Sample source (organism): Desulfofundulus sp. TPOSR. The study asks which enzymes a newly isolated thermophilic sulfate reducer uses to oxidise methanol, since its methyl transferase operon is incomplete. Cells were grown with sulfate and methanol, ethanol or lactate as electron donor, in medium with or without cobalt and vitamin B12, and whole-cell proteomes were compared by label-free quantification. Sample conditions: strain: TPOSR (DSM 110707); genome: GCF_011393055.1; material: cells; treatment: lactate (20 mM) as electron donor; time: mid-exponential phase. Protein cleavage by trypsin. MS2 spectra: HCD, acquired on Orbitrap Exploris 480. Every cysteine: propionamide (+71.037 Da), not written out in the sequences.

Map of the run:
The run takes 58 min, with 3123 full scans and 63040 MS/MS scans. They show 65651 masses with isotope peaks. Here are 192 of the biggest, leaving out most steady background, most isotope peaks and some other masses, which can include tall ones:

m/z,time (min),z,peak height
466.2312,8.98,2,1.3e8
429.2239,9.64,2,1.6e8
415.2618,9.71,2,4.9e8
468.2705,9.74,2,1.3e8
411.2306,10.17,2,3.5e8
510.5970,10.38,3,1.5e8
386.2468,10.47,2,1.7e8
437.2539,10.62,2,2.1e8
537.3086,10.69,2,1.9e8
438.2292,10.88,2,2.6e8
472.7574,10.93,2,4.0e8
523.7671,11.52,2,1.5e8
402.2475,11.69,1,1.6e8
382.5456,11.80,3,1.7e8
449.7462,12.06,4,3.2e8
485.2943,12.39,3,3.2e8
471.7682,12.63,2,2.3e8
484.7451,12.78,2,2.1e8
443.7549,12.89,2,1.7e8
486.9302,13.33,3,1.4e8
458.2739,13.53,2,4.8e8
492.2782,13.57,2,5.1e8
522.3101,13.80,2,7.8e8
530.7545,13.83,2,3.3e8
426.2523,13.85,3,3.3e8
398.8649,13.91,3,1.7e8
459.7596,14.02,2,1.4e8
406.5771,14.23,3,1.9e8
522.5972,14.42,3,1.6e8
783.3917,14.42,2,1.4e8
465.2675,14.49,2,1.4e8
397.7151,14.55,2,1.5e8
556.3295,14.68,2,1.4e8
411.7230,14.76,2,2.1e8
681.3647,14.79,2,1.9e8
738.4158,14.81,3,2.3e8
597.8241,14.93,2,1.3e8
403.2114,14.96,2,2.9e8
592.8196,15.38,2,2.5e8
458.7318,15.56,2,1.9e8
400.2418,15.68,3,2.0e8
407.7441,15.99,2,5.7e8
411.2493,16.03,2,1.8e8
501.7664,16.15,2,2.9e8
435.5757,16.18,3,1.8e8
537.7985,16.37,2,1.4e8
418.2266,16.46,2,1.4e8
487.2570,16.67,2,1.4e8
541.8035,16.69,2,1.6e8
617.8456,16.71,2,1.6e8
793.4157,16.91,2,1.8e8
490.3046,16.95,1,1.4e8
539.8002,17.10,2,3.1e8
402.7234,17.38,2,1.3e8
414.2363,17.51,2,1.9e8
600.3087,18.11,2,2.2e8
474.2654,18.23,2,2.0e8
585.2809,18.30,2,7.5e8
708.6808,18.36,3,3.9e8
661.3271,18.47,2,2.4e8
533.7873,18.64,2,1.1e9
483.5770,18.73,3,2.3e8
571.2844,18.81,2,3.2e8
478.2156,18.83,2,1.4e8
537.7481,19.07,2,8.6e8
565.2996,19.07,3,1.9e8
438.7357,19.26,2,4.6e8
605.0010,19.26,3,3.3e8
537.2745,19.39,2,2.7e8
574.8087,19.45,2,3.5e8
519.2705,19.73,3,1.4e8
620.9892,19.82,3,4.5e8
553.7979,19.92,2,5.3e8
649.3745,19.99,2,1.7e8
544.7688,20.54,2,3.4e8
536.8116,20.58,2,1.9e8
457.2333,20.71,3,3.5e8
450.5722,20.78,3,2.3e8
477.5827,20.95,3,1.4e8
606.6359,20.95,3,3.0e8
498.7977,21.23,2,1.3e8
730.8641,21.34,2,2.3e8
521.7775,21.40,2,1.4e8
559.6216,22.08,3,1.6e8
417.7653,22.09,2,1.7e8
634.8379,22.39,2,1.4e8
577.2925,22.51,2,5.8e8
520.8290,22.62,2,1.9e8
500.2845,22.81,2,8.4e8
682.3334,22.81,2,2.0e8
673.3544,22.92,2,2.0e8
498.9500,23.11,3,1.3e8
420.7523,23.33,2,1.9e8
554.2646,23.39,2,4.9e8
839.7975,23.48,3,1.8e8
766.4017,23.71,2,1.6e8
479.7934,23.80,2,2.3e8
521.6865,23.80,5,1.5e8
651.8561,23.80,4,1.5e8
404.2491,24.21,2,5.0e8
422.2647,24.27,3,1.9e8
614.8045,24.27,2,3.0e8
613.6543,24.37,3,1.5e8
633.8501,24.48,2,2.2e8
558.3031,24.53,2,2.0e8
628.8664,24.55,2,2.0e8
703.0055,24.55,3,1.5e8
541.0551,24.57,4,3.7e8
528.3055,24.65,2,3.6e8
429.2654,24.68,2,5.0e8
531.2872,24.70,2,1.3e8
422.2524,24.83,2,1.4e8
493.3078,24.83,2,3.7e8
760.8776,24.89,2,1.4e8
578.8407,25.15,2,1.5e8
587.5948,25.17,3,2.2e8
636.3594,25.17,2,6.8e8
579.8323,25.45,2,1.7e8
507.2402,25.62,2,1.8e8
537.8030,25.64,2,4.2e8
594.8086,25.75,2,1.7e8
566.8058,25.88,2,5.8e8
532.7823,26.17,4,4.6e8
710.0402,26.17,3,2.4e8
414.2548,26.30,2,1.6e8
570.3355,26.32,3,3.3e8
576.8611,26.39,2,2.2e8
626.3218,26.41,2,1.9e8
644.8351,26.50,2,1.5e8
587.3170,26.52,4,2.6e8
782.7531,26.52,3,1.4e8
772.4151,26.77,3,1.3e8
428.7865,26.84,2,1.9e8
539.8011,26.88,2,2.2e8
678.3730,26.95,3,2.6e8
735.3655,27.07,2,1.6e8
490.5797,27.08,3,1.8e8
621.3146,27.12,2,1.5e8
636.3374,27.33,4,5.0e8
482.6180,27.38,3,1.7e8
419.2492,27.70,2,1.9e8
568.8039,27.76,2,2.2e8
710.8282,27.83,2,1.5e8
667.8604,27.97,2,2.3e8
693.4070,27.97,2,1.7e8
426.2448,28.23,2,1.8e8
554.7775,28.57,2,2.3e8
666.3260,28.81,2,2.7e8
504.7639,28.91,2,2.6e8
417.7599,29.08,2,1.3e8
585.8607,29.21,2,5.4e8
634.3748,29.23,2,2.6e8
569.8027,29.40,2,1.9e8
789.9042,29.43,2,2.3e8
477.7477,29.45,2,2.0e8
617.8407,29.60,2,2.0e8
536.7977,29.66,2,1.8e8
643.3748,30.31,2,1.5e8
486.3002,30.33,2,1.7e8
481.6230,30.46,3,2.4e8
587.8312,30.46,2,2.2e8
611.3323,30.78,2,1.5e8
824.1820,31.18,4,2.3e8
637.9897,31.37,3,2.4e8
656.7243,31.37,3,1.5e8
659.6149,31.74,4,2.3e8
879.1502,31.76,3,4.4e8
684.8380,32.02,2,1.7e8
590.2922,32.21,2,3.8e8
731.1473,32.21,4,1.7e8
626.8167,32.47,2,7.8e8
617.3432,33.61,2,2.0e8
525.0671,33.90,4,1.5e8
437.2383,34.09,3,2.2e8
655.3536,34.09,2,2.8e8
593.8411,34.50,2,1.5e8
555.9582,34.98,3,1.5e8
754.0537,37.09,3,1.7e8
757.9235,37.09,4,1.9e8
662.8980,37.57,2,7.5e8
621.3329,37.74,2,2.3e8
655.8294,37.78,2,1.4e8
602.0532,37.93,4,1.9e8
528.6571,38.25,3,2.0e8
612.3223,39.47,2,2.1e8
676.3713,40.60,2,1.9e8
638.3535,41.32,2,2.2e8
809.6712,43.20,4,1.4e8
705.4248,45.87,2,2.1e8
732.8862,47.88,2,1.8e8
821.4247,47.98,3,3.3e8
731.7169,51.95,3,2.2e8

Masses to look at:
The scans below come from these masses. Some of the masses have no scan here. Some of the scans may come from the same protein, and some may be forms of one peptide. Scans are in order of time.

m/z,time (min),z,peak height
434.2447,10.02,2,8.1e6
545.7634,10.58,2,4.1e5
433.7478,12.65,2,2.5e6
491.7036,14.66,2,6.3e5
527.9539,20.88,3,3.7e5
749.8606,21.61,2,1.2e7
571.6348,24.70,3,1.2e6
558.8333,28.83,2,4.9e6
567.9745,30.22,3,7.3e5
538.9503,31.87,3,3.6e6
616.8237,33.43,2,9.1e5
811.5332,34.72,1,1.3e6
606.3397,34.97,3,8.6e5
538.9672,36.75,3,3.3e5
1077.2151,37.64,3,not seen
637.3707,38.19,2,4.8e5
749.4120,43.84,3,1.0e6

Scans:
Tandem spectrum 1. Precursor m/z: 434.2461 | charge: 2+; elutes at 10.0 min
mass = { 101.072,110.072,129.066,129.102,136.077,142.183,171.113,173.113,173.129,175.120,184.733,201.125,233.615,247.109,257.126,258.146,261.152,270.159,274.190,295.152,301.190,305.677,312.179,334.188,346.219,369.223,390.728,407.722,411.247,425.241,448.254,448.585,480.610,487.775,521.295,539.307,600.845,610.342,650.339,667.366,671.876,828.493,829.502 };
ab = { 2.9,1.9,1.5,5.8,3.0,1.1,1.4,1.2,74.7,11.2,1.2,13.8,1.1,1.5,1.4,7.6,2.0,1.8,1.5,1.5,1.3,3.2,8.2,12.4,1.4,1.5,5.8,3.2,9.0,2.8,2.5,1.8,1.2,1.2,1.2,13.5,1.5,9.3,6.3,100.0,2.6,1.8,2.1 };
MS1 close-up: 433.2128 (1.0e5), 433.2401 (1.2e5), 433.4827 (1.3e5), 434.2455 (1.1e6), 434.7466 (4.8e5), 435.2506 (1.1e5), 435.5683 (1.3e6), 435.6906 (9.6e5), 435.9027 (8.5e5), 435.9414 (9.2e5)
Candidate: SLQVHGAR
Chance of being right: 90%
Competing matches: none
Peak annotations: imm. Q 101.072 | imm. H 110.072 | internal GA 129.066 | a2 173.129 | y1 175.120 | b2 201.125 | y5++ 270.159 | a3 301.190 | y6++ 334.188 | y7++ 390.728 | precursor-H2O++ 425.241 | y5 539.307 | y6-NH3 650.339 | y6 667.366

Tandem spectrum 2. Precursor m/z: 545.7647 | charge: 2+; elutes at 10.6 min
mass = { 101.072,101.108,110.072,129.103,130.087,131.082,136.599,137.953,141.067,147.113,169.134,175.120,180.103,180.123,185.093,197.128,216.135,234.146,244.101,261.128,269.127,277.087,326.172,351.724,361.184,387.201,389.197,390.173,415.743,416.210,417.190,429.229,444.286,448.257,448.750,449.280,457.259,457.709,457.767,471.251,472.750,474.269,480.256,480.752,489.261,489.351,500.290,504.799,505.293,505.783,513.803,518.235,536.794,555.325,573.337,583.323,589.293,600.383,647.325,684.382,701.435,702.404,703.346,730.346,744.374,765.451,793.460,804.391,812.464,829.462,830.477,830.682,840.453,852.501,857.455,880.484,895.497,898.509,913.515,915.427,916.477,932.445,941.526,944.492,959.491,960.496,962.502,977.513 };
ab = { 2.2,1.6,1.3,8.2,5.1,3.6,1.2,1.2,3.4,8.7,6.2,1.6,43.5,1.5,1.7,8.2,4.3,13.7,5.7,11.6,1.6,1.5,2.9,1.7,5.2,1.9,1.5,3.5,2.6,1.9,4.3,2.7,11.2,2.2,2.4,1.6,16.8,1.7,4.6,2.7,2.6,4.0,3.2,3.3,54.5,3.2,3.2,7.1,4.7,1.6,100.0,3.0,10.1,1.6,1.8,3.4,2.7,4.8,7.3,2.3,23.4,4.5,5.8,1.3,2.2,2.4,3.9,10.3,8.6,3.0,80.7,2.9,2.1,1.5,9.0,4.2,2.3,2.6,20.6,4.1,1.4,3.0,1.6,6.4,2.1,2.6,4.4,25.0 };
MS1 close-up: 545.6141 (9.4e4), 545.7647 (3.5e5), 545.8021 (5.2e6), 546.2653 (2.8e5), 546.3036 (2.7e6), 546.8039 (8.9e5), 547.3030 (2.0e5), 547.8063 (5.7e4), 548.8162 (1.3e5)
Candidate: GTQTNDLGER
Chance of being right: 90%
Competing matches: none
Peak annotations: imm. Q 101.072 | a2 131.082 | b2-H2O 141.067 | y1 175.120 | b3-H2O 269.127 | y3 361.184 | y4 474.269 | y5 589.293 | y6 703.346 | b7 730.346 | y7 804.391 | y8-NH3 915.427 | y8 932.445

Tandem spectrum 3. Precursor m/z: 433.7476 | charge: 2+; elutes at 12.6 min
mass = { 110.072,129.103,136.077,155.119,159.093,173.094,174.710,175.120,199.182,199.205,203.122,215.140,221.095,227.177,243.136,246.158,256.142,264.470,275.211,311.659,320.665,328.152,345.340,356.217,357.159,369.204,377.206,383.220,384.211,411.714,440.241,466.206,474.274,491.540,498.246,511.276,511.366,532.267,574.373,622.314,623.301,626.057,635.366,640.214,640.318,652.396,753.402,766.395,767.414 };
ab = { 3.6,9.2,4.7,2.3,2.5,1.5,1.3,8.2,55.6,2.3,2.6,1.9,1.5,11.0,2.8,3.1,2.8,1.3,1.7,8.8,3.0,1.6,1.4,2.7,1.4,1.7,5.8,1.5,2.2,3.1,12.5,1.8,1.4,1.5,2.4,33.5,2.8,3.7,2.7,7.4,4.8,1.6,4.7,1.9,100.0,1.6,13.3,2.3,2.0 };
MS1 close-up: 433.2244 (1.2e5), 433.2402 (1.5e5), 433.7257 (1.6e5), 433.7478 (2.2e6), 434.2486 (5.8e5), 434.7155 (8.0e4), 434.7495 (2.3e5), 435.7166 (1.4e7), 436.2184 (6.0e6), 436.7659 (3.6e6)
Candidate: LLEAHQR
Chance of being right: 99%
Competing matches: none
Peak annotations: imm. H 110.072 | y1 175.120 | a2 199.182 | internal LE-CO 215.140 | b2 227.177 | internal LE 243.136 | y4++ 256.142 | y5-H2O++ 311.659 | y5++ 320.665 | b3 356.217 | y6++ 377.206 | y3 440.241 | internal EAHQ 466.206 | y4 511.276 | y5-H2O 622.314 | y5-NH3 623.301 | y5 640.318 | y6 753.402

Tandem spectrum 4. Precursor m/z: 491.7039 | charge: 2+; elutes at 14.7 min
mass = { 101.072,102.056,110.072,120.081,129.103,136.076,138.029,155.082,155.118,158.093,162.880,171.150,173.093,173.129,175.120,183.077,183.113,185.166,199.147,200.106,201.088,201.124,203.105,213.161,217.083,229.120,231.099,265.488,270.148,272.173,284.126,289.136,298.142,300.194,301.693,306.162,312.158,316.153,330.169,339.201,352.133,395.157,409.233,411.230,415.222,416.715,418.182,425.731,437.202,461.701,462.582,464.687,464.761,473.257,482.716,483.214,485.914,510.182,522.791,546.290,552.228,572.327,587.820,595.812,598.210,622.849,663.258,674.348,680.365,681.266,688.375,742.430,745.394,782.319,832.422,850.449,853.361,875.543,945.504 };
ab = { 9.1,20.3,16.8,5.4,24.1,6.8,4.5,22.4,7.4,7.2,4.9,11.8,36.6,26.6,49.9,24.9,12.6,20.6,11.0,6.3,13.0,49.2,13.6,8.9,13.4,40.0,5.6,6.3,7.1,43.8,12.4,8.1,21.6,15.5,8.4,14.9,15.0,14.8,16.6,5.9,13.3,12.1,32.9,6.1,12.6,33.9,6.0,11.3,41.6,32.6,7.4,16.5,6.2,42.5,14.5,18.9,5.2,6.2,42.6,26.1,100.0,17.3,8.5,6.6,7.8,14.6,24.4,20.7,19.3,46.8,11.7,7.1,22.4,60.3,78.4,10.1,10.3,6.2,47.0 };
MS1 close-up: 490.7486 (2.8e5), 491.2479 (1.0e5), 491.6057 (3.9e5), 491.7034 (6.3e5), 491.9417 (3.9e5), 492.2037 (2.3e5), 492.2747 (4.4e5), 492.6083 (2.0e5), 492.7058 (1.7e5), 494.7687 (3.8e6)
Candidate: EATEDMMR
Chance of being right: 99%
Competing matches: none
Peak annotations: a1 102.056 | y1-NH3 158.093 | a2 173.093 | y1 175.120 | b2-H2O 183.077 | b2 201.088 | b3-H2O 284.126 | y2-NH3 289.136 | y2 306.162 | y7-H2O++ 418.182 | y3 437.202 | y4 552.228 | y5-H2O 663.258 | y5 681.266 | y6 782.319 | y7 853.361
Apparently also in the isolation window: IDTVVISAQHHPR [z=3] - b2 229.120 | y2 272.173 | b3 330.169 | y3 409.233 | y4 546.290 | y5 674.348 | y6 745.394 | y7 832.422 | y8 945.504

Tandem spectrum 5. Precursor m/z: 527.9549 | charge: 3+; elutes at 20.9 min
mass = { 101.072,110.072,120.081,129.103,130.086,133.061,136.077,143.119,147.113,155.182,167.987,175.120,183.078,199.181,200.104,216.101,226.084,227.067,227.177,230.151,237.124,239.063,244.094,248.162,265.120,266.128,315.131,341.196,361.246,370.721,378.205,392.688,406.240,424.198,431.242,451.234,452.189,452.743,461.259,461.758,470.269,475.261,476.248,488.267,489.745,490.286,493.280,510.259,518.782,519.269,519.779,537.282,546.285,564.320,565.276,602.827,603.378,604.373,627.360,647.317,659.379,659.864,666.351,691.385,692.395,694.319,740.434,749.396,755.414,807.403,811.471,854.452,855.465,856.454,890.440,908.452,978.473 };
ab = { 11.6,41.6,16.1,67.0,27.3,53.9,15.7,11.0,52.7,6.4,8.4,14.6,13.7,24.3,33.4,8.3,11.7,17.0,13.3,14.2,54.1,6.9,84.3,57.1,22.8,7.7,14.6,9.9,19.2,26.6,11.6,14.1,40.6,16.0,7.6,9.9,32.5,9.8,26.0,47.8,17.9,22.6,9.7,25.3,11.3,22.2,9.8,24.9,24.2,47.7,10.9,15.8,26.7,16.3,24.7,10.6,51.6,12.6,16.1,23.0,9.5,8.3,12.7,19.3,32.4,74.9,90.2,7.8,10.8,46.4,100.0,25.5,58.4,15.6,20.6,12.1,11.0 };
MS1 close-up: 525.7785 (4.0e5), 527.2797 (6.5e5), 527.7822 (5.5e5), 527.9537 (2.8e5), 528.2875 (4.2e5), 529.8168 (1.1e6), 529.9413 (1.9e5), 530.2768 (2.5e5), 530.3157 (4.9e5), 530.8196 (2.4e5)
Candidate: TYLIIGTAGHVDHGK
Chance of being right: 90%
Competing matches: none
Peak annotations: imm. H 110.072 | y1-H2O 129.103 | y1-NH3 130.086 | imm. Y 136.077 | y1 147.113 | a2 237.124 | b2 265.120 | y3 341.196 | b3 378.205 | y10++ 489.745 | y5-H2O 537.282 | y11++ 546.285 | y12++ 602.827 | b5 604.373 | y13++ 659.379 | y10 978.473

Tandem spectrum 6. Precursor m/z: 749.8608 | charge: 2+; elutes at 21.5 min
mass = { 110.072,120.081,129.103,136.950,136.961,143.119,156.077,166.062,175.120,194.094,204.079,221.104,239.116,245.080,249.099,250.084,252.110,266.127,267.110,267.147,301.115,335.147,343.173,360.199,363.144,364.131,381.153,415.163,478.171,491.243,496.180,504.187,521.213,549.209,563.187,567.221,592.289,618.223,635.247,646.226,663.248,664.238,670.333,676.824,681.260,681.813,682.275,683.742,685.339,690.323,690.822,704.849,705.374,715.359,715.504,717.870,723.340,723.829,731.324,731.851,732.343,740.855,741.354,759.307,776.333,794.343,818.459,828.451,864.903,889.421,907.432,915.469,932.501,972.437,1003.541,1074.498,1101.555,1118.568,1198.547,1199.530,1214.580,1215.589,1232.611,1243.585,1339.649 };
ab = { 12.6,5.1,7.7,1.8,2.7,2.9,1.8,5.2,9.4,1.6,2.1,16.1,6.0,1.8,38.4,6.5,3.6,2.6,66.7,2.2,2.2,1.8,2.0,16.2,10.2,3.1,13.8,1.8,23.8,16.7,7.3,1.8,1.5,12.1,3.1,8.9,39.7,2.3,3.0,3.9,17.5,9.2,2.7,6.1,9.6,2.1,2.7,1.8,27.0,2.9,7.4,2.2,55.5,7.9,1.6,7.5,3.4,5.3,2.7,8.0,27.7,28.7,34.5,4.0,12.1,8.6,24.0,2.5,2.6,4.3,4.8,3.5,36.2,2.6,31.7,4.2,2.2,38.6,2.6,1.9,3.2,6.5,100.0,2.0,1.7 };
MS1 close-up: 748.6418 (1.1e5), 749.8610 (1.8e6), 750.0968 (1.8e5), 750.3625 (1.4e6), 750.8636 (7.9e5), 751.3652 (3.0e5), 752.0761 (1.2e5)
Candidate: EHNDANILTMGQR
Chance of being right: 99%
Competing matches: none
Peak annotations: imm. H 110.072 | y1 175.120 | a2 239.116 | b2-H2O 249.099 | internal HN 252.110 | b2 267.110 | internal NDA 301.115 | y3-NH3 343.173 | y3 360.199 | b3-H2O 363.144 | b3 381.153 | b4-H2O 478.171 | y4 491.243 | b4 496.180 | b5-H2O 549.209 | b5 567.221 | y5 592.289 | b6-H2O 663.248 | b6-NH3 664.238 | y12-NH3++ 676.824 | b6 681.260 | y12++ 685.339 | y6 705.374 | precursor-H2O++ 740.855 | precursor-NH3++ 741.354 | b7-H2O 776.333 | b7 794.343 | y7 818.459 | b8-H2O 889.421 | b8 907.432 | y8-NH3 915.469 | y8 932.501 | y9 1003.541 | y10 1118.568 | y11-NH3 1215.589 | y11 1232.611

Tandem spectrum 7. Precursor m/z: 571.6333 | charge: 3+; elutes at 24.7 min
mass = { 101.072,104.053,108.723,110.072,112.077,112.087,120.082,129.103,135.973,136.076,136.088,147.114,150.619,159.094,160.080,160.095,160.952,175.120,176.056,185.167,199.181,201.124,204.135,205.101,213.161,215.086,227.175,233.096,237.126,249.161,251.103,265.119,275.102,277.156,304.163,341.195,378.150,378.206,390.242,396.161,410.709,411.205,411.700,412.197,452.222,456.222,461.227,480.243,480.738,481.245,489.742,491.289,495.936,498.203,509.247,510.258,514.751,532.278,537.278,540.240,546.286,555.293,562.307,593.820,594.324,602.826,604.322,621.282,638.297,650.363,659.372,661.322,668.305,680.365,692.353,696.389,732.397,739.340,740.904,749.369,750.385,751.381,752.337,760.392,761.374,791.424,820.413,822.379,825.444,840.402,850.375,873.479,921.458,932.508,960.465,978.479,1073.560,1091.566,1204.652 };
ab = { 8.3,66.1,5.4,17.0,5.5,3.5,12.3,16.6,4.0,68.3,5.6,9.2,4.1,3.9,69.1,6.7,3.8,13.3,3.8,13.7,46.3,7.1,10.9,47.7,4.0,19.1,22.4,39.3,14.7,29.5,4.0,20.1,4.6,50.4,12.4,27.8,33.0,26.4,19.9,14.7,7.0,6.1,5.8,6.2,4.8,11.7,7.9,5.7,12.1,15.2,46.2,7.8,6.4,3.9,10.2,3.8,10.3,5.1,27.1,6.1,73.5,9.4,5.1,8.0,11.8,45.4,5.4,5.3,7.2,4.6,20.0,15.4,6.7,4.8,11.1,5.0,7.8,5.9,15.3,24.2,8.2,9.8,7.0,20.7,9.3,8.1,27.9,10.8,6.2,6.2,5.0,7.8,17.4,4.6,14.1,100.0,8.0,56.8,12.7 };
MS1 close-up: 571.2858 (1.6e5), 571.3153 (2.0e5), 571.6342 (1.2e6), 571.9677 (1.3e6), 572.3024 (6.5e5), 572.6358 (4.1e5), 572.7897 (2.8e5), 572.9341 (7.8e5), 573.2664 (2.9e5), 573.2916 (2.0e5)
Compared with scan 5, this peptide measures about 131.04 Da heavier. Shared peaks include that scan's y1, y3, y10, y10++, y11++, y12++ and y13++. Moved by the same mass: scan 5's b2 to 396.161 (b3 here), b3 to 509.247 (b4 here).
Candidate: MTYLIIGTAGHVDHGK
Chance of being right: 99%
Competing matches: none
Peak annotations: imm. M 104.053 | imm. H 110.072 | y1-H2O 129.103 | imm. Y 136.076 | y1 147.114 | internal LI-CO 199.181 | y2 204.135 | a2 205.101 | b2-H2O 215.086 | internal LI 227.175 | b2 233.096 | internal TY-CO 237.126 | internal YL-CO 249.161 | internal TY 265.119 | internal YL 277.156 | y3 341.195 | b3-H2O 378.150 | internal TYL 378.206 | internal YLI 390.242 | b3 396.161 | y8++ 410.709 | y9-H2O++ 452.222 | y4 456.222 | y9++ 461.227 | y10-H2O++ 480.738 | y10++ 489.742 | internal TYLI 491.289 | b4 509.247 | y5-H2O 537.278 | y11++ 546.286 | y5 555.293 | y12-H2O++ 593.820 | y12-H2O++ 13C 594.324 | y12++ 602.826 | b5-H2O 604.322 | y13-H2O++ 650.363 | y13++ 659.372 | y6 692.353 | y14-NH3++ 732.397 | y14++ 740.904 | y7 749.369 | y15++ 791.424 | y8 820.413 | y9 921.458 | y10-H2O 960.465 | y10 978.479 | y11-H2O 1073.560 | y11 1091.566 | y12 1204.652
Apparently also in the isolation window: HSSVEQATLVEIDER [z=3] - y1 175.120 | y2 304.163 | y4 532.278 | y5 661.322 | b6 668.305 | b7 739.340 | y6 760.392

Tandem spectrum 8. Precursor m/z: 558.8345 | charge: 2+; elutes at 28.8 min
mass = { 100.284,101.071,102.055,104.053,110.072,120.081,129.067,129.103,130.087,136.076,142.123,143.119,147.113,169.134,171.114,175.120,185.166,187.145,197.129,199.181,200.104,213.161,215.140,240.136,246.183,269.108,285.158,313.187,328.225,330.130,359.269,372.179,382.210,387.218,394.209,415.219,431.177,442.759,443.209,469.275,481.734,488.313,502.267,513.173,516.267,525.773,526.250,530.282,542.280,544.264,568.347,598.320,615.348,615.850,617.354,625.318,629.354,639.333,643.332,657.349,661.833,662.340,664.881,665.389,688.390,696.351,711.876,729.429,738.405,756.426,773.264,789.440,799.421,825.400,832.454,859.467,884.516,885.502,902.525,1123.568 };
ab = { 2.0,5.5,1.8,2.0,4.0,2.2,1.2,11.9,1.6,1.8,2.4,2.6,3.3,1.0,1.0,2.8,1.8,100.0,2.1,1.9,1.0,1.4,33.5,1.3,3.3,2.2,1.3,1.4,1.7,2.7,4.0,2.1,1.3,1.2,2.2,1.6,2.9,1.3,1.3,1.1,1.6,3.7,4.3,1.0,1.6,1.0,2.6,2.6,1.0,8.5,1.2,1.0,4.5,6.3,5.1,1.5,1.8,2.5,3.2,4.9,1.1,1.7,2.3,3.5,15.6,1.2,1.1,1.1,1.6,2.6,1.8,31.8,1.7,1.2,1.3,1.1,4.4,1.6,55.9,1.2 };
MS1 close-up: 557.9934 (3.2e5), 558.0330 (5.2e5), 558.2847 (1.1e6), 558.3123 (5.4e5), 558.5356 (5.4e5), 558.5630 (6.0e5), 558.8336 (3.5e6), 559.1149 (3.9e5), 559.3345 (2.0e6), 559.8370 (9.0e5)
Candidate: TILTAEELVK
Chance of being right: 99%
Competing matches: none
Peak annotations: imm. E 102.055 | y1-H2O 129.103 | y1-NH3 130.087 | y1 147.113 | internal LV-CO 185.166 | a2 187.145 | b2-H2O 197.129 | internal LV 213.161 | b2 215.140 | y2 246.183 | b3 328.225 | internal AEE 330.130 | y3 359.269 | internal EEL 372.179 | internal LTAE 415.219 | internal TAEE 431.177 | y8-H2O++ 442.759 | y4 488.313 | y5 617.354 | b6 629.354 | y6 688.390 | y7 789.440 | y8-H2O 884.516 | y8-NH3 885.502 | y8 902.525

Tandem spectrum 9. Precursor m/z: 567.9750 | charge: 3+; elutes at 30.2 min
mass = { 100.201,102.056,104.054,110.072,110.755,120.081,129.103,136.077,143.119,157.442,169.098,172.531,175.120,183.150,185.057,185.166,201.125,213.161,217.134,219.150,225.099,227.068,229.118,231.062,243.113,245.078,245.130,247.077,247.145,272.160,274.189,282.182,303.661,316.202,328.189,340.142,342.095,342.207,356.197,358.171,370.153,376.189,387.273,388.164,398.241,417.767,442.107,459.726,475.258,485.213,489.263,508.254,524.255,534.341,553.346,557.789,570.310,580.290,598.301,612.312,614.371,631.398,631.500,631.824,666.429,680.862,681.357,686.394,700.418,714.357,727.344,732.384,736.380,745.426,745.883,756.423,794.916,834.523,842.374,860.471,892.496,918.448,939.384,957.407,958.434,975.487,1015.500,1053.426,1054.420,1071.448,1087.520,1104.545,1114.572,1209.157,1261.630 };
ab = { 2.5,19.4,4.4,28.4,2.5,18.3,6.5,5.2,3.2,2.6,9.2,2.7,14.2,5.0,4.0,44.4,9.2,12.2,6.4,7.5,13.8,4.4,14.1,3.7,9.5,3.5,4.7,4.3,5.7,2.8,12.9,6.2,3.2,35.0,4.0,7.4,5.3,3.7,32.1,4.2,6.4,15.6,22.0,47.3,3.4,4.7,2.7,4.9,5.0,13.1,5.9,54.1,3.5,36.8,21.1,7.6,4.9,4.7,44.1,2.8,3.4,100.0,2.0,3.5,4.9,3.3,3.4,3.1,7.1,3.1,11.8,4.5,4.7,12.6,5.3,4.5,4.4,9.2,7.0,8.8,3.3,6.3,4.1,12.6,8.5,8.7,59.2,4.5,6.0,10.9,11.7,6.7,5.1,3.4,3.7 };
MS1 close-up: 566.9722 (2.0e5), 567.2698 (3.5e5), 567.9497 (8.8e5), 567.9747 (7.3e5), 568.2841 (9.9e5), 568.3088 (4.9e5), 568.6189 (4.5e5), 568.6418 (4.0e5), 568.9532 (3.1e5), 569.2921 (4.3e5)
Candidate: LVEVFVPGEKDWQR
Chance of being right: 99%
Competing matches: none
Peak annotations: imm. E 102.056 | imm. F 120.081 | y1 175.120 | a2 185.166 | b2 213.161 | y3++ 245.130 | internal VEV 328.189 | b3 342.207 | internal EVF 376.189 | y7++ 459.726 | internal VEVF 475.258 | y3 489.263 | y8++ 508.254 | y9++ 557.789 | y11++ 680.862 | y11++ 13C 681.357 | y5 732.384 | y12-H2O++ 736.380 | y13++ 794.916 | y7 918.448 | y8 1015.500 | y9 1114.572 | y10 1261.630

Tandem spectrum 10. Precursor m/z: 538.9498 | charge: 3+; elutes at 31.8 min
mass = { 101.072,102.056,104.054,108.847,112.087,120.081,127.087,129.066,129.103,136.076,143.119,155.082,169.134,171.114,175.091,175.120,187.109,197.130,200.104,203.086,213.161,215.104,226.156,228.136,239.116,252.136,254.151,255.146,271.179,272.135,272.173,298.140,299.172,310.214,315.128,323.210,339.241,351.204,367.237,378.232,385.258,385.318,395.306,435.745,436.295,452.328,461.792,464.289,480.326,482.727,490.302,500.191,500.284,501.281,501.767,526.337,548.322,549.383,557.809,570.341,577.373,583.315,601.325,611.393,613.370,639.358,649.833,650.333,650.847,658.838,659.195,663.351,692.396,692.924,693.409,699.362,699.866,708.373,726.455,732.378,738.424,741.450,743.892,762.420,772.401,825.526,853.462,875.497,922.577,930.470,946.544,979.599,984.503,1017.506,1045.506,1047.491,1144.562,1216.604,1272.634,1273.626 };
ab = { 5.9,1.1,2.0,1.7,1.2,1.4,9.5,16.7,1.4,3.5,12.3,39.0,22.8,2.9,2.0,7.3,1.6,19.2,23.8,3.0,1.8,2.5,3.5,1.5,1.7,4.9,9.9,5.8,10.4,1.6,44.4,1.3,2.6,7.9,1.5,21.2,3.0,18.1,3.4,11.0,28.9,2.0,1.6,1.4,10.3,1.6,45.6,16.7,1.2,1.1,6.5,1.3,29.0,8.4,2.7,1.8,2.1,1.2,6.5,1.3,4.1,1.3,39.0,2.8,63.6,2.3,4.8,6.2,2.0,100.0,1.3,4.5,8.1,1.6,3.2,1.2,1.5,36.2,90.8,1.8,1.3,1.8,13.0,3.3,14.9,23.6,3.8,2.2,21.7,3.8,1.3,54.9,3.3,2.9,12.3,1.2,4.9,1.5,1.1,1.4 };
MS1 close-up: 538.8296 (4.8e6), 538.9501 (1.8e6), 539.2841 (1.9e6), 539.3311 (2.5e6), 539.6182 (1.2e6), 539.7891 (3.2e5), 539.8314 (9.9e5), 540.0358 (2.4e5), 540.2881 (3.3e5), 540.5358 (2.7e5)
Candidate: AGAVDSIMDVVREPR
Chance of being right: 98%
Competing matches: none
Peak annotations: a2 101.072 | imm. E 102.056 | imm. M 104.054 | imm. R-NH3 112.087 | b2 129.066 | y1 175.120 | b3 200.104 | internal GAV 228.136 | y2-NH3 255.146 | a4 271.179 | y2 272.173 | b4 299.172 | y6++ 378.232 | y7++ 435.745 | y9++ 557.809 | y10++ 601.325 | y5-NH3 639.358 | y11-H2O++ 649.833 | y11-H2O++ 13C 650.333 | y11++ 658.838 | y12-H2O++ 699.362 | y12-NH3++ 699.866 | y12++ 708.373 | y6-NH3 738.424 | y13++ 743.892 | y14++ 772.401 | y7-NH3 853.462 | y8-NH3 984.503

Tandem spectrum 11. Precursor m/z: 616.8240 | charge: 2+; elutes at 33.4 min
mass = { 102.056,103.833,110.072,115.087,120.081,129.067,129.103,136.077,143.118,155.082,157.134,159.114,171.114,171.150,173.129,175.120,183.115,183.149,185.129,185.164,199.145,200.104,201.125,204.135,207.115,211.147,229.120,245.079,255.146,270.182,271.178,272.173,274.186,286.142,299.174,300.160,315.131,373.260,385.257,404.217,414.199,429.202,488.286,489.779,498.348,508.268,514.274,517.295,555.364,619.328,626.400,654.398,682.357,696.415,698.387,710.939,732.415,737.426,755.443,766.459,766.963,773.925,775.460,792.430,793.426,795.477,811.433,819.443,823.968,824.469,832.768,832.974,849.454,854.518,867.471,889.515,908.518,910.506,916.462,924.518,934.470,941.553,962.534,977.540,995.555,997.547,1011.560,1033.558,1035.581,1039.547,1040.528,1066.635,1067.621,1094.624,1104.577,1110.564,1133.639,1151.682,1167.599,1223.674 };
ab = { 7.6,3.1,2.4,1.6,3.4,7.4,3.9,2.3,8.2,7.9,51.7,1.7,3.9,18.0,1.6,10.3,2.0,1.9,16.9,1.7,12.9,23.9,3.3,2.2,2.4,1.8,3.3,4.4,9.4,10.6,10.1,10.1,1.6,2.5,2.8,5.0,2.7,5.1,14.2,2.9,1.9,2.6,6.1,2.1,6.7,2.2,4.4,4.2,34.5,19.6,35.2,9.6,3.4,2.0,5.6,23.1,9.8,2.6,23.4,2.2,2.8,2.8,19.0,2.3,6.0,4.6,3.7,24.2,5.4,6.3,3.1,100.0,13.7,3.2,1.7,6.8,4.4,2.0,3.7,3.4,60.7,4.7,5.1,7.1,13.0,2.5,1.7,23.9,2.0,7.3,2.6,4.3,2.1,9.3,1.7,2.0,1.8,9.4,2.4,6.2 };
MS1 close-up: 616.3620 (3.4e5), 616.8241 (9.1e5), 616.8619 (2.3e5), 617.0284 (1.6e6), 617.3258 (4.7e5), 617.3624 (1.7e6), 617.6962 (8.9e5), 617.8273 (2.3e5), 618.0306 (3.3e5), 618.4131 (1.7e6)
Compared with scan 10, the neutral mass is about 382.19 Da lighter. Recurring here: scan 10's b2, b3, b4 and y1.
Candidate: AGAVDSIMDVVR
Chance of being right: 99%
Competing matches: none
Peak annotations: b2 129.067 | y1 175.120 | b3 200.104 | a4 271.178 | y2 274.186 | internal AVD 286.142 | b4 299.174 | y3 373.260 | b5 414.199 | y4 488.286 | y9-H2O++ 508.268 | y5 619.328 | y6 732.415 | y7 819.443 | y8-H2O 916.462 | y8 934.470 | y10 1104.577
Apparently also in the isolation window: VVALGFQLAEGK [z=2] - b2 199.145 | y2 204.135 | b3 270.182 | y4 404.217 | y7 792.430 | y8 849.454 | y9 962.534

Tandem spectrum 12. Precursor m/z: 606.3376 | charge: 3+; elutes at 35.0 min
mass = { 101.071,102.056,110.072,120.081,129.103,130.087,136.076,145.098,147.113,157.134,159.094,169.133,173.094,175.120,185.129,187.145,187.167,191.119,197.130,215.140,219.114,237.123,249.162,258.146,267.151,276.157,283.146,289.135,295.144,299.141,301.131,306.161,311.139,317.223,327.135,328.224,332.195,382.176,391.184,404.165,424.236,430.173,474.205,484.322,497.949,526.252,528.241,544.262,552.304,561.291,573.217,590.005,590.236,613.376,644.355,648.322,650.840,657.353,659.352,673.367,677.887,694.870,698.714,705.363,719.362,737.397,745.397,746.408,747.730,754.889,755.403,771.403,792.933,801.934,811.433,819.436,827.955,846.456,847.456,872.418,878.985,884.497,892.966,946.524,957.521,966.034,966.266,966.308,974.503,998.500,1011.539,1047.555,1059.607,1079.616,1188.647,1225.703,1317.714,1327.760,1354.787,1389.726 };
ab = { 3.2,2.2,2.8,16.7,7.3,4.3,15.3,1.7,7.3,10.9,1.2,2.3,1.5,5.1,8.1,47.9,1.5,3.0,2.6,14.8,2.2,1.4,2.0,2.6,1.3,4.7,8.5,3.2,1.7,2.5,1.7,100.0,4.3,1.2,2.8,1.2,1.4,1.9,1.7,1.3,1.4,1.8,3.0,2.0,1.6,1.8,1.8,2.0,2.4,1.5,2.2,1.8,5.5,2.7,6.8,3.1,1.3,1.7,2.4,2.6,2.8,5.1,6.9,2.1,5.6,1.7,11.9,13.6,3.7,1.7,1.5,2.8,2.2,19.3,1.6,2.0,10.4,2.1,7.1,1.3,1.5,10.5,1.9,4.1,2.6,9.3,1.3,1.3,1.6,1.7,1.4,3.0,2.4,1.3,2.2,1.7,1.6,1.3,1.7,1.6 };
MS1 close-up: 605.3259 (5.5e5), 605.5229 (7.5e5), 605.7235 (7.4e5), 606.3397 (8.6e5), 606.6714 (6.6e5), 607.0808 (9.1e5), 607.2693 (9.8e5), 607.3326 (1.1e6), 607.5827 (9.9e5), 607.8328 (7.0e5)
Compared with scan 8, the neutral mass is about 700.34 Da heavier. Shared peaks include scan 8's b2, b3 and y1. Moved by the same mass: that scan's y2 to 946.524 (y9 here), y3 to 1059.607 (y10 here), y4 to 1188.647 (y11 here).
Candidate: TILTAEELVKASGLDEK
Chance of being right: 99%
Competing matches: none
Peak annotations: imm. E 102.056 | y1-H2O 129.103 | y1-NH3 130.087 | y1 147.113 | a2 187.145 | b2-H2O 197.130 | b2 215.140 | y2-H2O 258.146 | y2 276.157 | b3 328.224 | y3 391.184 | y5-NH3 544.262 | y5 561.291 | y6 648.322 | y12-NH3++ 650.840 | y12++ 659.352 | y13++ 694.870 | y7 719.362 | y14++ 745.397 | y15-H2O++ 792.933 | y15++ 801.934 | y8 847.456 | y9 946.524 | y10 1059.607 | y11 1188.647

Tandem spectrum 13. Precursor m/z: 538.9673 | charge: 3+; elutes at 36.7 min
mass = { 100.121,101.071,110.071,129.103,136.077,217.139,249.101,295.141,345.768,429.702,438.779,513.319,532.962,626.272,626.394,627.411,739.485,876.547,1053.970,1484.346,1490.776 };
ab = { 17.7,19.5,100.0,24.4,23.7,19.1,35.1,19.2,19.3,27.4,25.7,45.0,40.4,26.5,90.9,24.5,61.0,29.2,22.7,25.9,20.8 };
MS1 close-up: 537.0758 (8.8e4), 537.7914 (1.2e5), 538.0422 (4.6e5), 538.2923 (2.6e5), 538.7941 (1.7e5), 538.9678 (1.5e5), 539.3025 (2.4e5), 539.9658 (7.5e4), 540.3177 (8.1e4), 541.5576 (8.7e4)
Candidate: EHMDIIHLLQIPR
Chance of being right: 90%
Competing matches: none
Peak annotations: imm. Q 101.071 | imm. H 110.071 | b2-H2O 249.101 | b7-H2O++ 429.702 | y7++ 438.779 | y4 513.319 | precursor-H2O+++ 532.962 | b5 626.272 | y5 626.394 | y6 739.485 | y7 876.547

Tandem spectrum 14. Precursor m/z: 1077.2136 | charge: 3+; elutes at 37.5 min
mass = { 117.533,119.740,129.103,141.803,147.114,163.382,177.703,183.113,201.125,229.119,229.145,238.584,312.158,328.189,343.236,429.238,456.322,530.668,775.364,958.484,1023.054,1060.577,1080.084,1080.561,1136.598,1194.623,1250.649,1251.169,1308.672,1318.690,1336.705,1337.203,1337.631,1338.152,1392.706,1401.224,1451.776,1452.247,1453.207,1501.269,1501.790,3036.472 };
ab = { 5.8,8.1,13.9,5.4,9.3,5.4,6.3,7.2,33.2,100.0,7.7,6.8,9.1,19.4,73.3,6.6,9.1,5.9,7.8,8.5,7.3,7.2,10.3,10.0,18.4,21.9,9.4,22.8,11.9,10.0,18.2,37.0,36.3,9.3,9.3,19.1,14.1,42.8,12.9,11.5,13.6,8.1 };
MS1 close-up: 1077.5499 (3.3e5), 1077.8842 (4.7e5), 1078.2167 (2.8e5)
Candidate: unassigned

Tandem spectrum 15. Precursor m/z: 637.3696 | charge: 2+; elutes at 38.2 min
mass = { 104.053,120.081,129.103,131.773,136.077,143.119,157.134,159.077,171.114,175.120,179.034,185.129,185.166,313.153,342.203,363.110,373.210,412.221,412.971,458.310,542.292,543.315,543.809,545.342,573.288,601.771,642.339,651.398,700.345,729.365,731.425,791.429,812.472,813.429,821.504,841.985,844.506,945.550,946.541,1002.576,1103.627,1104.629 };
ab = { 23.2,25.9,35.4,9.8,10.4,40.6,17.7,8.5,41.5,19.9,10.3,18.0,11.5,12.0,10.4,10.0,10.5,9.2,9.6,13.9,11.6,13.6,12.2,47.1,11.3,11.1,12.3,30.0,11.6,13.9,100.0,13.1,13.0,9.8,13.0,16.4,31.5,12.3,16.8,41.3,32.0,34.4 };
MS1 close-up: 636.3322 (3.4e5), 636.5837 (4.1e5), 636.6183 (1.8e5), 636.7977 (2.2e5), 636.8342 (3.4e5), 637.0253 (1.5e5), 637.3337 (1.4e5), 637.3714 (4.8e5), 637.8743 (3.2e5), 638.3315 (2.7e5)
Candidate: VATGTLWSGILR
Chance of being right: 99%
Competing matches: none
Peak annotations: a2 143.119 | internal TG 159.077 | b2 171.114 | y1 175.120 | internal TGTL 373.210 | b5-H2O 412.221 | y4 458.310 | b6 543.315 | y10-NH3++ 543.809 | y5 545.342 | y6 731.425 | y7 844.506 | y8 945.550 | y9 1002.576 | y10 1103.627 | y10 13C 1104.629

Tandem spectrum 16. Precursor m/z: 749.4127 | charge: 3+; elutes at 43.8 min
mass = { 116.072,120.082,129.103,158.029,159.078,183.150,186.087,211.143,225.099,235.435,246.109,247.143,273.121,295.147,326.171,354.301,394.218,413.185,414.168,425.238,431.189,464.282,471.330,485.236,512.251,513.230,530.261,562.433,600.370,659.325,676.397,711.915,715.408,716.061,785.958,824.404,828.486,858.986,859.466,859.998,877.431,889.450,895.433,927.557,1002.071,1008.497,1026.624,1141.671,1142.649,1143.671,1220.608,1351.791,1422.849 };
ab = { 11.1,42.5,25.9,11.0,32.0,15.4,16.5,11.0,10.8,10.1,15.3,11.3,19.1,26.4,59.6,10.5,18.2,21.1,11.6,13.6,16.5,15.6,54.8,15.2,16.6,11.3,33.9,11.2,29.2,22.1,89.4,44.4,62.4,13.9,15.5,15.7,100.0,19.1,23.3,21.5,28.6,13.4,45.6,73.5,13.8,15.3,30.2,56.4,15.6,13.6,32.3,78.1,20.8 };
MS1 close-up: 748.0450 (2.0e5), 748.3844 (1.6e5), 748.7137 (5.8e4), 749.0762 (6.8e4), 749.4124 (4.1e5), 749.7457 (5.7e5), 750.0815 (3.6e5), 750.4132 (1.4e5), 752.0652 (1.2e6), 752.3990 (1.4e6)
Candidate: TGSGQVFFAPLDVVLDEPVKK
Chance of being right: 99%
Competing matches: none
Peak annotations: imm. F 120.082 | y1-H2O 129.103 | b2 159.078 | internal PL-CO 183.150 | internal GQ 186.087 | internal PL 211.143 | b3 246.109 | internal VF 247.143 | internal SGQ 273.121 | internal FF 295.147 | internal PLD 326.171 | internal VFF 394.218 | b5-H2O 413.185 | b5-NH3 414.168 | internal PLDV 425.238 | b5 431.189 | y8++ 464.282 | y4 471.330 | b6-H2O 512.251 | b6-NH3 513.230 | b6 530.261 | y5 600.370 | b7-H2O 659.325 | y12++ 676.397 | y13++ 711.915 | y6 715.408 | b8 824.404 | y7 828.486 | y15++ 858.986 | b9-H2O 877.431 | b9 895.433 | y8 927.557 | y9 1026.624 | b12 1220.608 | y12 1351.791 | y13 1422.849

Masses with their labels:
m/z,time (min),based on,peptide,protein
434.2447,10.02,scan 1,SLQVHGAR,a variant or close relative of Selenocysteine-specific elongation factor (A0A1M6J5V9)
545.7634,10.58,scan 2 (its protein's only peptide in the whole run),GTQTNDLGER,DUF1934 family protein (A0A6N7ISQ9) (rests on one peptide)
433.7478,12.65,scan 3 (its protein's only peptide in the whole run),LLEAHQR,Cobaltochelatase CobN subunit (A0A1M6EFF2) (rests on one peptide)
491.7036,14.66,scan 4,EATEDMMR,Magnesium transporter MgtE (A0A1M6A7Z6)
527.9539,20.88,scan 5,TYLIIGTAGHVDHGK,Selenocysteine-specific elongation factor (A0A1M6J5V9)
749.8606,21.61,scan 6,EHNDANILTMGQR,Ribose 5-phosphate isomerase B (A0A1M6HMZ6)
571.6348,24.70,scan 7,MTYLIIGTAGHVDHGK,Selenocysteine-specific elongation factor (A0A1M6J5V9)
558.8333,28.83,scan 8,TILTAEELVK,Selenocysteine-specific elongation factor (A0A1M6J5V9)
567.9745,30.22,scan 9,LVEVFVPGEKDWQR,"Endonuclease, Uma2 family (Restriction endonuclease fold) (A0A1M6K3C7)"
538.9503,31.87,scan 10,AGAVDSIMDVVREPR,tadA
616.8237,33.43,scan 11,AGAVDSIMDVVR,tadA
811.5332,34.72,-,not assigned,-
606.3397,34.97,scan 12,TILTAEELVKASGLDEK,Selenocysteine-specific elongation factor (A0A1M6J5V9)
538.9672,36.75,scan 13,EHMDIIHLLQIPR,Selenocysteine-specific elongation factor (A0A1M6J5V9)
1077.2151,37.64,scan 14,not assigned,-
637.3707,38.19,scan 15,VATGTLWSGILR,Selenocysteine-specific elongation factor (A0A1M6J5V9)
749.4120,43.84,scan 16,TGSGQVFFAPLDVVLDEPVKK,"Endonuclease, Uma2 family (Restriction endonuclease fold) (A0A1M6K3C7)"

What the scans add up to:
- Scans 1, 5, 7, 8, 12, 13 and 15: 7 peptides of Selenocysteine-specific elongation factor (SAMN02745219_02517, A0A1M6J5V9, Desulfofundulus thermosubterraneus) or of its close relatives.
- Scans 9 and 16: 2 peptides of Endonuclease, Uma2 family (Restriction endonuclease fold) (SAMN02745219_02779, A0A1M6K3C7, Desulfofundulus thermosubterraneus). These scans cover residues 62-82 and 149-162 of its 193 residues.
- Scans 10 and 11: 2 peptides of tRNA-specific adenosine deaminase (tadA, A0A6N7IV47, Desulfofundulus thermobenzoicus). These scans cover residues 107-121 of its 156 residues.